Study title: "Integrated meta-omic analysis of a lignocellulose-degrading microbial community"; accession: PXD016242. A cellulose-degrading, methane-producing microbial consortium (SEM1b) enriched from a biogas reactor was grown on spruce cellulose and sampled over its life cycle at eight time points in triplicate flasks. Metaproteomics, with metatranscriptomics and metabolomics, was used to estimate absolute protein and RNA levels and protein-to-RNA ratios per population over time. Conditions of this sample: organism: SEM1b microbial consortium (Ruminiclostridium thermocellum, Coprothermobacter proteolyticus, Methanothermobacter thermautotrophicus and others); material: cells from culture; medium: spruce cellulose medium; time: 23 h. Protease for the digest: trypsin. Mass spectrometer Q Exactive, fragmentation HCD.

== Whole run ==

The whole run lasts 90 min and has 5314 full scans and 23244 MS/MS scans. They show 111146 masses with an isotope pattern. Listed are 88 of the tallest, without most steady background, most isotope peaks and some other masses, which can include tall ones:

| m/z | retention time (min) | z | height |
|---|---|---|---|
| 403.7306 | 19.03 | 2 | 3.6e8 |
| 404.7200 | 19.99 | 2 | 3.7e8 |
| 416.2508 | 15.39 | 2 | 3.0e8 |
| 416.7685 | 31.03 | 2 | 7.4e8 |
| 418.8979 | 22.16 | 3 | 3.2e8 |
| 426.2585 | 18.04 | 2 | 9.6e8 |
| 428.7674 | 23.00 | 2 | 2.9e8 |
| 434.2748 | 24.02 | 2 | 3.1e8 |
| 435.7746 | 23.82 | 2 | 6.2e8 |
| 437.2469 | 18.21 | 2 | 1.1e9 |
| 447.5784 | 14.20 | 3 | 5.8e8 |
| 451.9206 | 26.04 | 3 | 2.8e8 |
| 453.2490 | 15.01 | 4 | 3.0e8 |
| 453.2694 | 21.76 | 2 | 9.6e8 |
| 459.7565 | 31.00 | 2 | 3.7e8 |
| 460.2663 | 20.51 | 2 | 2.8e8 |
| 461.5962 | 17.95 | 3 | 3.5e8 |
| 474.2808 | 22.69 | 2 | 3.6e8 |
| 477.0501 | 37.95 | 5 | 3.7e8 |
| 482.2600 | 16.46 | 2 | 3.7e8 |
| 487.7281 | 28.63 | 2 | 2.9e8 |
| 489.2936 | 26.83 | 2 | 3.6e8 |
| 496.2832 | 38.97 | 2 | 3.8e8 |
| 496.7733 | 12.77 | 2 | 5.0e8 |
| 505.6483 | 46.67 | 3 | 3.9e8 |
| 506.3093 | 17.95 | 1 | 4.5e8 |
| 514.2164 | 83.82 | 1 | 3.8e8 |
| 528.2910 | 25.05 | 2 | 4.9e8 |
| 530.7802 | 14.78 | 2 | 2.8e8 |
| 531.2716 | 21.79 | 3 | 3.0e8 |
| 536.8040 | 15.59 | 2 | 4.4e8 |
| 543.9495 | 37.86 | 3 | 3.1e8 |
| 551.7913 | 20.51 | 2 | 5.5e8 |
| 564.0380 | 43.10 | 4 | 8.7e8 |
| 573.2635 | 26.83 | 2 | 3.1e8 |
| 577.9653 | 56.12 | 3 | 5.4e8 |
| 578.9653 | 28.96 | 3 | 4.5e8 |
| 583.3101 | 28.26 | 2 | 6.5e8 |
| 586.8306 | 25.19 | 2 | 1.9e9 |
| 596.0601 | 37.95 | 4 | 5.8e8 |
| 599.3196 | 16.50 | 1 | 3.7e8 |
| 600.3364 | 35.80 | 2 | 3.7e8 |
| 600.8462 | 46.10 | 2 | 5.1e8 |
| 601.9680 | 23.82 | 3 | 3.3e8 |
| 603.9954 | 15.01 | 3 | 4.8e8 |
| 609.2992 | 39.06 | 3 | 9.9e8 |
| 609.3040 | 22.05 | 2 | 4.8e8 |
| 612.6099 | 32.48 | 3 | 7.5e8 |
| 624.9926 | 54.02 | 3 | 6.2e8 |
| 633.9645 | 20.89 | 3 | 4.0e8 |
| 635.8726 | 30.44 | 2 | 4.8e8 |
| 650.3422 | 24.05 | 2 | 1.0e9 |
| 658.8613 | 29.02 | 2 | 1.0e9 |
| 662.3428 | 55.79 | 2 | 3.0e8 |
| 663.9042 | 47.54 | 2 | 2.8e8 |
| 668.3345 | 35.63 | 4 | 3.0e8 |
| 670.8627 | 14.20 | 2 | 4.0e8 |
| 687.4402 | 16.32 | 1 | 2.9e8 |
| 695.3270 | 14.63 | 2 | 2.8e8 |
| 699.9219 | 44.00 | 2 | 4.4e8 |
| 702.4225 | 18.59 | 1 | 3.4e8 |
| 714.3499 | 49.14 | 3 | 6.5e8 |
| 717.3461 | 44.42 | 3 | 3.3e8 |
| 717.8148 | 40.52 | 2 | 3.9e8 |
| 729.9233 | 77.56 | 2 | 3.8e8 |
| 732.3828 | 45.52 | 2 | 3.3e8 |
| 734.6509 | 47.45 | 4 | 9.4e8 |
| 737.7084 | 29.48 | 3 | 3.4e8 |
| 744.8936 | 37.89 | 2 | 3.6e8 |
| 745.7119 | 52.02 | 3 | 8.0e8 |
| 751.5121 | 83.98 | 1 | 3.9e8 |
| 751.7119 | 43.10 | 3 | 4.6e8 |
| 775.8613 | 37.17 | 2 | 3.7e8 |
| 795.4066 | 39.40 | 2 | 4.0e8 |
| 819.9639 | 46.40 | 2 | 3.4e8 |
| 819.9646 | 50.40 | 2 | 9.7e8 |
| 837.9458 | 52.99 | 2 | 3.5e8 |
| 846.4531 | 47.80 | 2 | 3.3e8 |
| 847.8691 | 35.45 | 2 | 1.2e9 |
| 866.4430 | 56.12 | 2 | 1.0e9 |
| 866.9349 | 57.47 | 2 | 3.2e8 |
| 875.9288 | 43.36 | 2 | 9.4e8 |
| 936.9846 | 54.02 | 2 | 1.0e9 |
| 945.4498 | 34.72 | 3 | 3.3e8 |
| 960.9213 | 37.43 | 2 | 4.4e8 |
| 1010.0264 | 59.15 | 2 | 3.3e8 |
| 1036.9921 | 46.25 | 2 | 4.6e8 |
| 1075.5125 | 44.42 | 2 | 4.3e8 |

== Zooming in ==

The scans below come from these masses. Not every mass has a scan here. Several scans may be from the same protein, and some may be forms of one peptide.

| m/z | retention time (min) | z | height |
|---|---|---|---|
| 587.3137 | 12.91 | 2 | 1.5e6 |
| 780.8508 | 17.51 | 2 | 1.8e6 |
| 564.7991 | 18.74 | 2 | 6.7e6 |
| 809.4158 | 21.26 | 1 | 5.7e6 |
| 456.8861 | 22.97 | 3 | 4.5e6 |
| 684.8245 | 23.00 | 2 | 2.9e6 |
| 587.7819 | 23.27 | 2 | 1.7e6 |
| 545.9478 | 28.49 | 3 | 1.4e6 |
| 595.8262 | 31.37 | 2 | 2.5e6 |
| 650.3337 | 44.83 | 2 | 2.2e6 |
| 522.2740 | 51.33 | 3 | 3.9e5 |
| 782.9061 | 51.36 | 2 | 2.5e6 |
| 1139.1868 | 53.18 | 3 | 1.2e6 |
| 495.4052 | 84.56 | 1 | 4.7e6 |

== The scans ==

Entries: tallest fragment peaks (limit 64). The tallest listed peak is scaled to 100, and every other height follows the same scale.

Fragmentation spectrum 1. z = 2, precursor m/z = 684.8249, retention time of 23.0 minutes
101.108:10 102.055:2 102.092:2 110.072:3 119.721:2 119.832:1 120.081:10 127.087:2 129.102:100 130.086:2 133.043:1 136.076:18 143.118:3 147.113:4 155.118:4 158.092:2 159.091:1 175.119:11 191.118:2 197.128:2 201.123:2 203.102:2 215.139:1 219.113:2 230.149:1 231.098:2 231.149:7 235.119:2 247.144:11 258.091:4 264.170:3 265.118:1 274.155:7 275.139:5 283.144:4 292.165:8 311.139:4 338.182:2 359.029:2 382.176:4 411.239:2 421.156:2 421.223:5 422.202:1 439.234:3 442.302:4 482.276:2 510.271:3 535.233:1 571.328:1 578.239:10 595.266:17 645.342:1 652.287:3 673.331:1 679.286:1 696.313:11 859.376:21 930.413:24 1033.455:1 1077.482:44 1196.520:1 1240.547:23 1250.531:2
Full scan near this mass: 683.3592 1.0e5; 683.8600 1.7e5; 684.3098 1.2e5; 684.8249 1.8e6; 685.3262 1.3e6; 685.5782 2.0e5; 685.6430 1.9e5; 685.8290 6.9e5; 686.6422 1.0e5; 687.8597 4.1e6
Marked peaks:
m/z 175.119: y1
m/z 338.182: y2
m/z 595.266: y4
m/z 696.313: y5
m/z 859.376: y6
m/z 930.413: y7
m/z 1077.482: y8
m/z 1240.547: y9
m/z 292.165: b2
m/z 439.234: b3
m/z 510.271: b4
m/z 673.331: b5
m/z 158.092: y1-NH3
m/z 578.239: y4-NH3
m/z 679.286: y5-NH3
m/z 274.155: b2-H2O
m/z 275.139: b2-NH3
m/z 421.223: b3-H2O
m/z 422.202: b3-NH3
m/z 101.108: a1
m/z 264.170: a2
m/z 411.239: a3
m/z 482.276: a4
m/z 645.342: a5
m/z 191.118: internal FA-CO
m/z 219.113: internal FA
m/z 258.091: internal PC[Carbamidomethyl]
m/z 265.118: internal YT
m/z 283.144: internal YF-CO
m/z 311.139: internal YF
m/z 382.176: internal YFA
m/z 421.156: internal PC[Carbamidomethyl]Y
m/z 120.081: imm. F
m/z 133.043: imm. C(cam)
m/z 136.076: imm. Y
Rank 1: KYFAYTPC[Carbamidomethyl]YR
Confidence in the match: near certain
From: Serine--tRNA ligase (serS2, L7VKN3, Thermoclostridium stercorarium)

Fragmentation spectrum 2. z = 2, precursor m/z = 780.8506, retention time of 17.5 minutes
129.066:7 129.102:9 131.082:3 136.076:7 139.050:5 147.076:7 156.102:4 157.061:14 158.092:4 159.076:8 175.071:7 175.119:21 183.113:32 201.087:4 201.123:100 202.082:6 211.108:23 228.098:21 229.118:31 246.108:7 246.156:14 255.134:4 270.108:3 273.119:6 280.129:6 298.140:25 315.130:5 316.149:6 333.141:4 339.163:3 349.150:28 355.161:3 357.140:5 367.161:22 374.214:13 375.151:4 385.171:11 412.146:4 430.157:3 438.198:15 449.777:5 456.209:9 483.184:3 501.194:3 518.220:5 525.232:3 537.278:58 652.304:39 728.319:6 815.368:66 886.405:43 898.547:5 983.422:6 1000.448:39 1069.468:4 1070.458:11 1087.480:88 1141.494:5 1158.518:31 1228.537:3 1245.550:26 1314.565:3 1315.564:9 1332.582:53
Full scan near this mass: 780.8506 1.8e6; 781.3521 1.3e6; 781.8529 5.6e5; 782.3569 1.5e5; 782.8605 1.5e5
Marked peaks:
m/z 175.119: y1
m/z 246.156: y2
m/z 374.214: y3
m/z 537.278: y4
m/z 652.304: y5
m/z 815.368: y6
m/z 886.405: y7
m/z 1000.448: y8
m/z 1087.480: y9
m/z 1158.518: y10
m/z 1245.550: y11
m/z 1332.582: y12
m/z 229.118: b2
m/z 316.149: b3
m/z 158.092: y1-NH3
m/z 983.422: y8-NH3
m/z 1069.468: y9-H2O
m/z 1070.458: y9-NH3
m/z 1141.494: y10-NH3
m/z 1314.565: y12-H2O
m/z 211.108: b2-H2O
m/z 298.140: b3-H2O
m/z 385.171: b4-H2O
m/z 456.209: b5-H2O
m/z 728.319: b8-H2O
m/z 201.123: a2
m/z 131.082: internal SA-CO
m/z 147.076: internal SS-CO
m/z 157.061: internal SS-H2O
m/z 159.076: internal SA
m/z 175.071: internal SS
m/z 202.082: internal SN
m/z 228.098: internal SSA-H2O
m/z 246.108: internal SSA
m/z 273.119: internal ASN
m/z 333.141: internal SSAS
m/z 349.150: internal NAY
m/z 136.076: imm. Y
Rank 1: EVSSASNAYDYQAR
Confidence in the match: near certain
From: Serine--tRNA ligase (serS2, L7VKN3, Thermoclostridium stercorarium)

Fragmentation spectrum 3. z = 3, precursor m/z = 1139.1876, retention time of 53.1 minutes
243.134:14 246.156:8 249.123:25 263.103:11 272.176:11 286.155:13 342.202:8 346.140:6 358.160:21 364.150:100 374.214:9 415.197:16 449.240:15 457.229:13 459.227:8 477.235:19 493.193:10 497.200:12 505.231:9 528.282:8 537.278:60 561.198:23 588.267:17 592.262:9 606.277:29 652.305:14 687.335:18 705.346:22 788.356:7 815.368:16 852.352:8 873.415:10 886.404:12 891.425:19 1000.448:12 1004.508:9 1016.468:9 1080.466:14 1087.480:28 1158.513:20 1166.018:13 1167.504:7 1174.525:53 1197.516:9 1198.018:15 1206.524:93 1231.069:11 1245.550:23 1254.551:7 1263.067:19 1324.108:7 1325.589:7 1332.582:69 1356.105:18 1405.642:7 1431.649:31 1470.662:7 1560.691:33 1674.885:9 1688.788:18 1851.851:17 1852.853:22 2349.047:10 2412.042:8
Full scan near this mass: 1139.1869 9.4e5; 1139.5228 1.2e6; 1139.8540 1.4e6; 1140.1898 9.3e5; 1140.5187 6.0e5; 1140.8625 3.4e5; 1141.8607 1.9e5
Relative to scan 2, this peptide measures about 1854.85 Da heavier. Recurring here: that scan's y5, y6, y7, y8, y9, y10, y11 and y12.
Marked peaks:
m/z 246.156: y2
m/z 374.214: y3
m/z 537.278: y4
m/z 652.305: y5
m/z 815.368: y6
m/z 886.404: y7
m/z 1000.448: y8
m/z 1087.480: y9
m/z 1158.513: y10
m/z 1245.550: y11
m/z 1332.582: y12
m/z 1431.649: y13
m/z 1560.691: y14
m/z 1688.788: y15
m/z 1851.851: y16
m/z 2412.042: y21
m/z 1206.524: y21++
m/z 1263.067: y22++
m/z 1356.105: y23++
m/z 1405.642: y24++
m/z 249.123: b2
m/z 364.150: b3
m/z 477.235: b4
m/z 606.277: b5
m/z 705.346: b6
m/z 891.425: b7
m/z 1004.508: b8
m/z 1174.525: y21-CH4SO++
m/z 1197.516: y21-H2O++
m/z 1198.018: y21-NH3++
m/z 1231.069: y22-CH4SO++
m/z 1254.551: y22-NH3++
m/z 1324.108: y23-CH4SO++
m/z 346.140: b3-H2O
m/z 459.227: b4-H2O
m/z 588.267: b5-H2O
m/z 687.335: b6-H2O
m/z 873.415: b7-H2O
m/z 449.240: a4
m/z 243.134: internal IE
m/z 263.103: internal FD
m/z 286.155: internal VW
m/z 342.202: internal IEV
m/z 358.160: internal DIE
m/z 415.197: internal EVW
m/z 457.229: internal DIEV
m/z 505.231: internal FDIE
m/z 528.282: internal IEVW
m/z 561.198: internal PSM[Oxidation]ND
m/z 1852.853: y16 isotope
Rank 1: TFDIEVWIPSM[Oxidation]NDYKEVSSASNAYDYQAR
Confidence in the match: near certain
From: Serine--tRNA ligase (serS2, L7VKN3, Thermoclostridium stercorarium)

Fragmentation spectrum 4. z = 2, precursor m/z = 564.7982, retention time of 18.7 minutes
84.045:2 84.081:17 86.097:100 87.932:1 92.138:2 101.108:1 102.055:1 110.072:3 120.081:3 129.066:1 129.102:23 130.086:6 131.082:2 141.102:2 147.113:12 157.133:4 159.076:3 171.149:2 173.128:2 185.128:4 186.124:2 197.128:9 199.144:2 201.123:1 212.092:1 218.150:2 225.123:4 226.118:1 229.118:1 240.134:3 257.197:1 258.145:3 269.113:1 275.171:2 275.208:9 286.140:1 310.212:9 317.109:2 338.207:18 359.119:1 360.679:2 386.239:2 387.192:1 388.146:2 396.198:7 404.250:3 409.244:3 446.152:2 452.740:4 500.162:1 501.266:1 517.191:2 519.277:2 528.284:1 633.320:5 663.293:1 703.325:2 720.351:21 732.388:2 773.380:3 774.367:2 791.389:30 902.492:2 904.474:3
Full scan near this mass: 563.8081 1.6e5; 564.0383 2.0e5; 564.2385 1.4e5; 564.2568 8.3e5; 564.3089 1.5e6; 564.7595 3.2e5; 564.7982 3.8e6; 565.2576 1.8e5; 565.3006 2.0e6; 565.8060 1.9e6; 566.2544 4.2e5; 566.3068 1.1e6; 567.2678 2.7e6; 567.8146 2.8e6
Marked peaks:
m/z 147.113: y1
m/z 275.208: y2
m/z 404.250: y3
m/z 519.277: y4
m/z 633.320: y5
m/z 720.351: y6
m/z 360.679: y6++
m/z 791.389: y7
m/z 396.198: y7++
m/z 904.474: y8
m/z 452.740: y8++
m/z 225.123: b2
m/z 338.207: b3
m/z 409.244: b4
m/z 129.102: y1-H2O
m/z 130.086: y1-NH3
m/z 257.197: y2-H2O
m/z 386.239: y3-H2O
m/z 501.266: y4-H2O
m/z 703.325: y6-NH3
m/z 773.380: y7-H2O
m/z 774.367: y7-NH3
m/z 387.192: y7-H2O++
m/z 84.045: a1
m/z 197.128: a2
m/z 310.212: a3
m/z 131.082: internal AS-CO
m/z 157.133: internal IA-CO
m/z 159.076: internal AS
m/z 185.128: internal IA
m/z 240.134: internal EK-H2O
m/z 258.145: internal EK
m/z 317.109: internal SND
m/z 359.119: internal NDE
m/z 388.146: internal ASND
m/z 446.152: internal SNDE
m/z 84.081: imm. K-NH3
m/z 86.097: imm. L/I
m/z 101.108: imm. K
m/z 102.055: imm. E
Rank 1: [Gln->pyro-Glu]-QLIASNDEKK
Confidence in the match: near certain
From: Serine--tRNA ligase (serS2, L7VKN3, Thermoclostridium stercorarium)

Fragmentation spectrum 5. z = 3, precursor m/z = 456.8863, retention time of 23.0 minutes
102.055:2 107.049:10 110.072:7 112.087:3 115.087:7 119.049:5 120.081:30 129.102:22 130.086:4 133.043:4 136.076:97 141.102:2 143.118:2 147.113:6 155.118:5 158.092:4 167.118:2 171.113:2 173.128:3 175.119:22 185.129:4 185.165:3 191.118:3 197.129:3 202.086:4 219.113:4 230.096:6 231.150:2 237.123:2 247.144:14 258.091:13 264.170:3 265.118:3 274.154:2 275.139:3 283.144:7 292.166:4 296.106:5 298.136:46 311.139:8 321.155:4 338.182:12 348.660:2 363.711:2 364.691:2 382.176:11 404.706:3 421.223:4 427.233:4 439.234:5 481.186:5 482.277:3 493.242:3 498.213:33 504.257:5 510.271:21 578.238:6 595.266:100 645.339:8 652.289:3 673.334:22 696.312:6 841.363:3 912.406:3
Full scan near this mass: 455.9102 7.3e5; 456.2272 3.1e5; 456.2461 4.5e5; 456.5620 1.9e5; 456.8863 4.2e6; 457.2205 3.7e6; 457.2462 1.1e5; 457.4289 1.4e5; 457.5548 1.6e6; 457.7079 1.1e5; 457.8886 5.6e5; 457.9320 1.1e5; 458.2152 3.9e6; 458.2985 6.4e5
Same neutral mass as scan 1, at another charge and at about the same time. Shared peaks include scan 1's b2, b3, b4, b5, y1, y2, y4 and y5.
Marked peaks:
m/z 175.119: y1
m/z 338.182: y2
m/z 498.213: y3
m/z 595.266: y4
m/z 298.136: y4++
m/z 696.312: y5
m/z 348.660: y5++
m/z 292.166: b2
m/z 439.234: b3
m/z 510.271: b4
m/z 673.334: b5
m/z 158.092: y1-NH3
m/z 321.155: y2-NH3
m/z 481.186: y3-NH3
m/z 578.238: y4-NH3
m/z 841.363: y6-H2O
m/z 912.406: y7-H2O
m/z 274.154: b2-H2O
m/z 275.139: b2-NH3
m/z 421.223: b3-H2O
m/z 493.242: b4-NH3
m/z 264.170: a2
m/z 482.277: a4
m/z 645.339: a5
m/z 191.118: internal FA-CO
m/z 219.113: internal FA
m/z 230.096: internal PC[Carbamidomethyl]-CO
m/z 237.123: internal YT-CO
m/z 258.091: internal PC[Carbamidomethyl]
m/z 265.118: internal YT
m/z 283.144: internal YF-CO
m/z 311.139: internal YF
m/z 382.176: internal YFA
m/z 112.087: imm. R-NH3
m/z 120.081: imm. F
m/z 133.043: imm. C(cam)
m/z 136.076: imm. Y
Rank 1: KYFAYTPC[Carbamidomethyl]YR
Confidence in the match: near certain
From: Serine--tRNA ligase (serS2, L7VKN3, Thermoclostridium stercorarium)

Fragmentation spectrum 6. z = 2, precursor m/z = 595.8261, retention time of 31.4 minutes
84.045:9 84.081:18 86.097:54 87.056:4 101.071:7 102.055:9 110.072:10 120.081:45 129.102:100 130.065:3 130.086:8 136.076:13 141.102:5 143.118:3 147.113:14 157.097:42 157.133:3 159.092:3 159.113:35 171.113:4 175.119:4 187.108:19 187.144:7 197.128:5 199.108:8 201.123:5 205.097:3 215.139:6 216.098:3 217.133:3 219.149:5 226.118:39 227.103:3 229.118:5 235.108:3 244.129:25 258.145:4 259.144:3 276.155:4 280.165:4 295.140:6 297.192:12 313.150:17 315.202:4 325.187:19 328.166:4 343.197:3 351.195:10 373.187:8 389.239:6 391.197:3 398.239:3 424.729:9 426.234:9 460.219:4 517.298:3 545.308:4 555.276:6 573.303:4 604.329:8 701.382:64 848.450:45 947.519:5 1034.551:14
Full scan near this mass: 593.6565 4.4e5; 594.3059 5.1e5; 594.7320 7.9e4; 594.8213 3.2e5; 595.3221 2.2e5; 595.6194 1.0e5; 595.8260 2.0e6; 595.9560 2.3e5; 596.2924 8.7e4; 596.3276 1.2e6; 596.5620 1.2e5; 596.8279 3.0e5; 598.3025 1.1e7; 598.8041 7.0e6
Marked peaks:
m/z 147.113: y1
m/z 276.155: y2
m/z 389.239: y3
m/z 517.298: y4
m/z 604.329: y5
m/z 701.382: y6
m/z 351.195: y6++
m/z 848.450: y7
m/z 424.729: y7++
m/z 947.519: y8
m/z 1034.551: y9
m/z 157.097: b2
m/z 244.129: b3
m/z 343.197: b4
m/z 130.086: y1-NH3
m/z 258.145: y2-H2O
m/z 226.118: b3-H2O
m/z 325.187: b4-H2O
m/z 129.102: a2
m/z 315.202: a4
m/z 159.113: internal VS-CO
m/z 187.108: internal VS
m/z 216.098: internal SQ
m/z 295.140: internal PSQ-H2O
m/z 313.150: internal PSQ
m/z 426.234: internal PSQI
m/z 460.219: internal FPSQ
m/z 555.276: internal PSQIE
m/z 84.045: imm. E-H2O
m/z 84.081: imm. K-NH3
m/z 86.097: imm. L/I
m/z 101.071: imm. Q
m/z 102.055: imm. E
m/z 120.081: imm. F
Rank 1: GVSVFPSQIEK
Confidence in the match: near certain
From: Phenylacetate--CoA ligase (HA285_00505, A0A7J4MTJ9, Methanothermobacter thermautotrophicus)

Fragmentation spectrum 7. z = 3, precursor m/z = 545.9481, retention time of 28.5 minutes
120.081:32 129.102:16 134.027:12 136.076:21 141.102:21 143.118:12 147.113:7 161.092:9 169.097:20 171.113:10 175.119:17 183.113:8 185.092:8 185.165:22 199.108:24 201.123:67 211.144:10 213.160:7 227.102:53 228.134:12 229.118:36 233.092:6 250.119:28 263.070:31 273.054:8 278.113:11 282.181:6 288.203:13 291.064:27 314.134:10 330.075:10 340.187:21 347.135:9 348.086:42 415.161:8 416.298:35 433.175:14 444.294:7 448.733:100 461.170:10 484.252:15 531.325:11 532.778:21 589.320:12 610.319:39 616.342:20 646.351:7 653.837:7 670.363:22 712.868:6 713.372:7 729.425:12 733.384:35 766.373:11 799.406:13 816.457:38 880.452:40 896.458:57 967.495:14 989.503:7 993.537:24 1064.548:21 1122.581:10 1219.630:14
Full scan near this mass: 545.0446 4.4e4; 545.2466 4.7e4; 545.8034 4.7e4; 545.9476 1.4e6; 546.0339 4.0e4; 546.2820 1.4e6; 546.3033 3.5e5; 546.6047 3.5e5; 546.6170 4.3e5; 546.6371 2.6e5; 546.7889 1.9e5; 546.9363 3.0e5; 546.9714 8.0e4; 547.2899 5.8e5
Marked peaks:
m/z 147.113: y1
m/z 416.298: y3
m/z 531.325: y4
m/z 646.351: y5
m/z 733.384: y6
m/z 880.452: y7
m/z 993.537: y8
m/z 1122.581: y9
m/z 1219.630: y10
m/z 610.319: y10++
m/z 653.837: y11++
m/z 229.118: b2
m/z 129.102: y1-H2O
m/z 201.123: a2
m/z 314.134: internal SPE
m/z 340.187: internal PEL
m/z 120.081: imm. F
Rank 1: VETSPELFSDDIRK
Confidence in the match: near certain
From: Phenylacetate--CoA ligase (HA285_00505, A0A7J4MTJ9, Methanothermobacter thermautotrophicus)

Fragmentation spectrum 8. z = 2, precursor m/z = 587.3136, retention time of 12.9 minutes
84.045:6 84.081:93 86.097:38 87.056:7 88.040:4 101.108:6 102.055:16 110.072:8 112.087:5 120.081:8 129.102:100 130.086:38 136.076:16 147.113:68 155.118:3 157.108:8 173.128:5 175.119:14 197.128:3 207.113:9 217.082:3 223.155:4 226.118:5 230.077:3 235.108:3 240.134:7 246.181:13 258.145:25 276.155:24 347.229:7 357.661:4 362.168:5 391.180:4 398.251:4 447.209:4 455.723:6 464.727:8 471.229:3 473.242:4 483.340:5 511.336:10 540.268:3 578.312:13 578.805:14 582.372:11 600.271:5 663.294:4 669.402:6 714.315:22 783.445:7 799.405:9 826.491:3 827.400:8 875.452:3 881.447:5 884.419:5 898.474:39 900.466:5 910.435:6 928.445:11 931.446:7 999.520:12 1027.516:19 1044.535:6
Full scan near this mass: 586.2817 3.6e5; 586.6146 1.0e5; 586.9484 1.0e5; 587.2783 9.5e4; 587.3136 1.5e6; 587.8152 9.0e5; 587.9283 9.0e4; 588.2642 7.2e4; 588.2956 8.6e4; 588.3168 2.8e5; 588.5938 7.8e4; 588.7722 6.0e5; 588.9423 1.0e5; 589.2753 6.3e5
Marked peaks:
m/z 147.113: y1
m/z 276.155: y2
m/z 391.180: y3
m/z 663.294: y6
m/z 398.251: b3
m/z 511.336: b4
m/z 582.372: b5
m/z 669.402: b6
m/z 783.445: b7
m/z 898.474: b8
m/z 1027.516: b9
m/z 129.102: y1-H2O
m/z 130.086: y1-NH3
m/z 258.145: y2-H2O
m/z 881.447: b8-NH3
m/z 483.340: a4
m/z 999.520: a9
m/z 578.312: prec-H2O++
m/z 578.805: prec-NH3++
m/z 230.077: internal ND
m/z 84.045: imm. E-H2O
m/z 84.081: imm. K-NH3
m/z 86.097: imm. L/I
m/z 87.056: imm. N
m/z 88.040: imm. D
m/z 101.108: imm. K
m/z 102.055: imm. E
m/z 112.087: imm. R-NH3
Rank 1: RQLIASNDEK
Confidence in the match: near certain
From: Serine--tRNA ligase (serS2, L7VKN3, Thermoclostridium stercorarium)

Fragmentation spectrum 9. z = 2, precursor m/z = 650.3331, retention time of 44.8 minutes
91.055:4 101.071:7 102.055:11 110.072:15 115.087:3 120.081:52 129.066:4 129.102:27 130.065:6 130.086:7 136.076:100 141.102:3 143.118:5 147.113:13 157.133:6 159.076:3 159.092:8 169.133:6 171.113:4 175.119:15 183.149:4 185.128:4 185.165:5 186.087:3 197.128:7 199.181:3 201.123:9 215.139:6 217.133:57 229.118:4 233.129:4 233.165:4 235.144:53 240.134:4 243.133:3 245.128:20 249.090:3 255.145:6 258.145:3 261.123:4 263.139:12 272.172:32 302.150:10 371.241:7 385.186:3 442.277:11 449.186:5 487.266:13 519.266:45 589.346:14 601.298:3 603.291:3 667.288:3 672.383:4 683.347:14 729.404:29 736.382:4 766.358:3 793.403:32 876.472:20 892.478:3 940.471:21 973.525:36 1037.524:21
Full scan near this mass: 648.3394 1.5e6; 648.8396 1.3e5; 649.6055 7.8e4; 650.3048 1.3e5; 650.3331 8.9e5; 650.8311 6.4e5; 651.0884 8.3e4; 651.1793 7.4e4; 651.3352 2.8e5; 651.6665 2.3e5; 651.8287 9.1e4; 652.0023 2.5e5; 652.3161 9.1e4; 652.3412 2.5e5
Marked peaks:
m/z 175.119: y1
m/z 272.172: y2
m/z 371.241: y3
m/z 442.277: y4
m/z 589.346: y5
m/z 736.382: y6
m/z 793.403: y7
m/z 940.471: y8
m/z 1037.524: y9
m/z 519.266: y9++
m/z 263.139: b2
m/z 255.145: y2-NH3
m/z 672.383: y6-CH4SO
m/z 729.404: y7-CH4SO
m/z 876.472: y8-CH4SO
m/z 973.525: y9-CH4SO
m/z 487.266: y9-CH4SO++
m/z 245.128: b2-H2O
m/z 235.144: a2
m/z 143.118: internal AV-CO
m/z 169.133: internal VP-CO
m/z 171.113: internal AV
m/z 197.128: internal VP
m/z 233.129: internal YP-CO
m/z 261.123: internal YP
m/z 302.150: internal PFG
m/z 449.186: internal PFGM[Oxidation]
m/z 667.288: internal PFGM[Oxidation]FA
m/z 120.081: imm. F
m/z 136.076: imm. Y
Rank 1: VYPFGM[Oxidation]FAVPR
Confidence in the match: near certain
From: Phenylacetate--CoA ligase (HA285_00505, A0A7J4MTJ9, Methanothermobacter thermautotrophicus)

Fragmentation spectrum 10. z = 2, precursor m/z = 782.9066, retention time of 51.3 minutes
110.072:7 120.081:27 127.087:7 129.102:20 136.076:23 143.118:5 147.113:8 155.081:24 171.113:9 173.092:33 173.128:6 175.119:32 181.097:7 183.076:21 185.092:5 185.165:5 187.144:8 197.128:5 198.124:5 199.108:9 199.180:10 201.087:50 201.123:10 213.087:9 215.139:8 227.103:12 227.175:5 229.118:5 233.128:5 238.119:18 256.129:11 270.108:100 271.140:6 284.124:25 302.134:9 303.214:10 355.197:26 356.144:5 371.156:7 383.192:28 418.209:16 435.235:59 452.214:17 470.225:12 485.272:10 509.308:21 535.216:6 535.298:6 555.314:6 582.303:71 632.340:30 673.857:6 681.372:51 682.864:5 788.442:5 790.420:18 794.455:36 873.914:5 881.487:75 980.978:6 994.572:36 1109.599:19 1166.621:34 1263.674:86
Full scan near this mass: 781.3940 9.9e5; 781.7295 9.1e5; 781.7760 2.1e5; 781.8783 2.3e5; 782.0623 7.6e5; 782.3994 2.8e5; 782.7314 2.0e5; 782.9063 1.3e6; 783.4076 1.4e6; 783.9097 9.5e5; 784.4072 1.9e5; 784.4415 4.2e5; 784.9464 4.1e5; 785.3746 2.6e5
Marked peaks:
m/z 175.119: y1
m/z 435.235: y3
m/z 582.303: y4
m/z 681.372: y5
m/z 794.455: y6
m/z 881.487: y7
m/z 994.572: y8
m/z 1109.599: y9
m/z 1166.621: y10
m/z 1263.674: y11
m/z 632.340: y11++
m/z 682.864: y12++
m/z 201.087: b2
m/z 302.134: b3
m/z 418.209: y3-NH3
m/z 673.857: y12-H2O++
m/z 183.076: b2-H2O
m/z 284.124: b3-H2O
m/z 173.092: a2
m/z 127.087: internal PG-CO
m/z 155.081: internal PG
m/z 171.113: internal TP-CO
m/z 173.128: internal LS-CO
m/z 181.097: internal TP-H2O
m/z 199.108: internal TP
m/z 201.123: internal LS
m/z 229.118: internal DL
m/z 238.119: internal TPG-H2O
m/z 256.129: internal TPG
m/z 270.108: internal PGD
m/z 371.156: internal TPGD
m/z 383.192: internal PGDL
m/z 470.225: internal PGDLS
m/z 120.081: imm. F
m/z 136.076: imm. Y
Rank 1: EATPGDLSLVFPYR
Confidence in the match: near certain
From: FAD-dependent protein C-terminal domain-containing protein (TEPIRE1_2817, F4LV62, Tepidanaerobacter acetatoxydans)

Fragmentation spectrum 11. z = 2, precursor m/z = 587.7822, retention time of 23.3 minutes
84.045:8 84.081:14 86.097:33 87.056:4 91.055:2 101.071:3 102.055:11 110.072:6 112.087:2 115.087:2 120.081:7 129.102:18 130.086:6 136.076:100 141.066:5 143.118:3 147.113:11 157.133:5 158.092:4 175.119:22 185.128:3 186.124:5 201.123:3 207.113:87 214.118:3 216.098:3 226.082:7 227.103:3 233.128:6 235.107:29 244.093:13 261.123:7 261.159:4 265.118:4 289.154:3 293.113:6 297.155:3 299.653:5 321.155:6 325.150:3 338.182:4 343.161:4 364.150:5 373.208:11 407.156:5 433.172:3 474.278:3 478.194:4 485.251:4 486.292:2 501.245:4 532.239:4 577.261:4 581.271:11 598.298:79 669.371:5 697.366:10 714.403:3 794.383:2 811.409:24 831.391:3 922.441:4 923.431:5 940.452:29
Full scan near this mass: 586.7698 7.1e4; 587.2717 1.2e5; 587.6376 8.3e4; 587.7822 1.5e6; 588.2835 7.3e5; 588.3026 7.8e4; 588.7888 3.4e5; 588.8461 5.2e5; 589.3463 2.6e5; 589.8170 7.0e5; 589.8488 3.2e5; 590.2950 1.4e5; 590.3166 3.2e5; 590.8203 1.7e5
Marked peaks:
m/z 175.119: y1
m/z 338.182: y2
m/z 501.245: y3
m/z 598.298: y4
m/z 299.653: y4++
m/z 697.366: y5
m/z 811.409: y6
m/z 940.452: y7
m/z 235.107: b2
m/z 364.150: b3
m/z 478.194: b4
m/z 577.261: b5
m/z 158.092: y1-NH3
m/z 321.155: y2-NH3
m/z 581.271: y4-NH3
m/z 794.383: y6-NH3
m/z 922.441: y7-H2O
m/z 923.431: y7-NH3
m/z 207.113: a2
m/z 186.124: internal NV-CO
m/z 214.118: internal NV
m/z 216.098: internal EN-CO
m/z 226.082: internal EN-H2O
m/z 233.128: internal PY-CO
m/z 244.093: internal EN
m/z 261.123: internal PY
m/z 265.118: internal YE-CO
m/z 293.113: internal YE
m/z 325.150: internal ENV-H2O
m/z 343.161: internal ENV
m/z 407.156: internal YEN
m/z 84.045: imm. E-H2O
m/z 87.056: imm. N
m/z 102.055: imm. E
m/z 112.087: imm. R-NH3
m/z 136.076: imm. Y
Rank 1: AYENVPYYR
Confidence in the match: near certain
From: Phenylacetate--CoA ligase (HA285_00505, A0A7J4MTJ9, Methanothermobacter thermautotrophicus)

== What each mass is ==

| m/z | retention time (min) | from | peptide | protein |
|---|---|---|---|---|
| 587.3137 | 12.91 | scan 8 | RQLIASNDEK | serS2 |
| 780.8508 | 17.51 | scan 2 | EVSSASNAYDYQAR | serS2 |
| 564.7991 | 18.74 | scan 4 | [Gln->pyro-Glu]-QLIASNDEKK | serS2 |
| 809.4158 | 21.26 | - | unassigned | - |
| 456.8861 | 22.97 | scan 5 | KYFAYTPC[Carbamidomethyl]YR | serS2 |
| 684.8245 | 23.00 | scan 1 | KYFAYTPC[Carbamidomethyl]YR | serS2 |
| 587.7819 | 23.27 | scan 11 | AYENVPYYR | Phenylacetate--CoA ligase (A0A7J4MTJ9) |
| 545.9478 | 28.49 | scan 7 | VETSPELFSDDIRK | Phenylacetate--CoA ligase (A0A7J4MTJ9) |
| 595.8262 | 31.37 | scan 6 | GVSVFPSQIEK | Phenylacetate--CoA ligase (A0A7J4MTJ9) |
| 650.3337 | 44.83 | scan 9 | VYPFGM[Oxidation]FAVPR | Phenylacetate--CoA ligase (A0A7J4MTJ9) |
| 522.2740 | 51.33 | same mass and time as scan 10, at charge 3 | EATPGDLSLVFPYR | FAD-dependent protein C-terminal domain-containing protein (F4LV62) |
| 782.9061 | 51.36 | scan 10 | EATPGDLSLVFPYR | FAD-dependent protein C-terminal domain-containing protein (F4LV62) |
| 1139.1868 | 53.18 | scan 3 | TFDIEVWIPSM[Oxidation]NDYKEVSSASNAYDYQAR | serS2 |
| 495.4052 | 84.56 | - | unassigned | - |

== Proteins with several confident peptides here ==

- Scans 1, 2, 3, 4, 5 and 8: 5 peptides of Serine--tRNA ligase (serS2, L7VKN3, Thermoclostridium stercorarium). These scans cover residues 38-48, 255-264 and 336-364 of its 431 residues.
- Scans 6, 7, 9 and 11: 4 peptides of Phenylacetate--CoA ligase (HA285_00505, A0A7J4MTJ9, Methanothermobacter thermautotrophicus). These scans cover residues 30-38, 71-81, 333-343 and 372-385 of its 431 residues.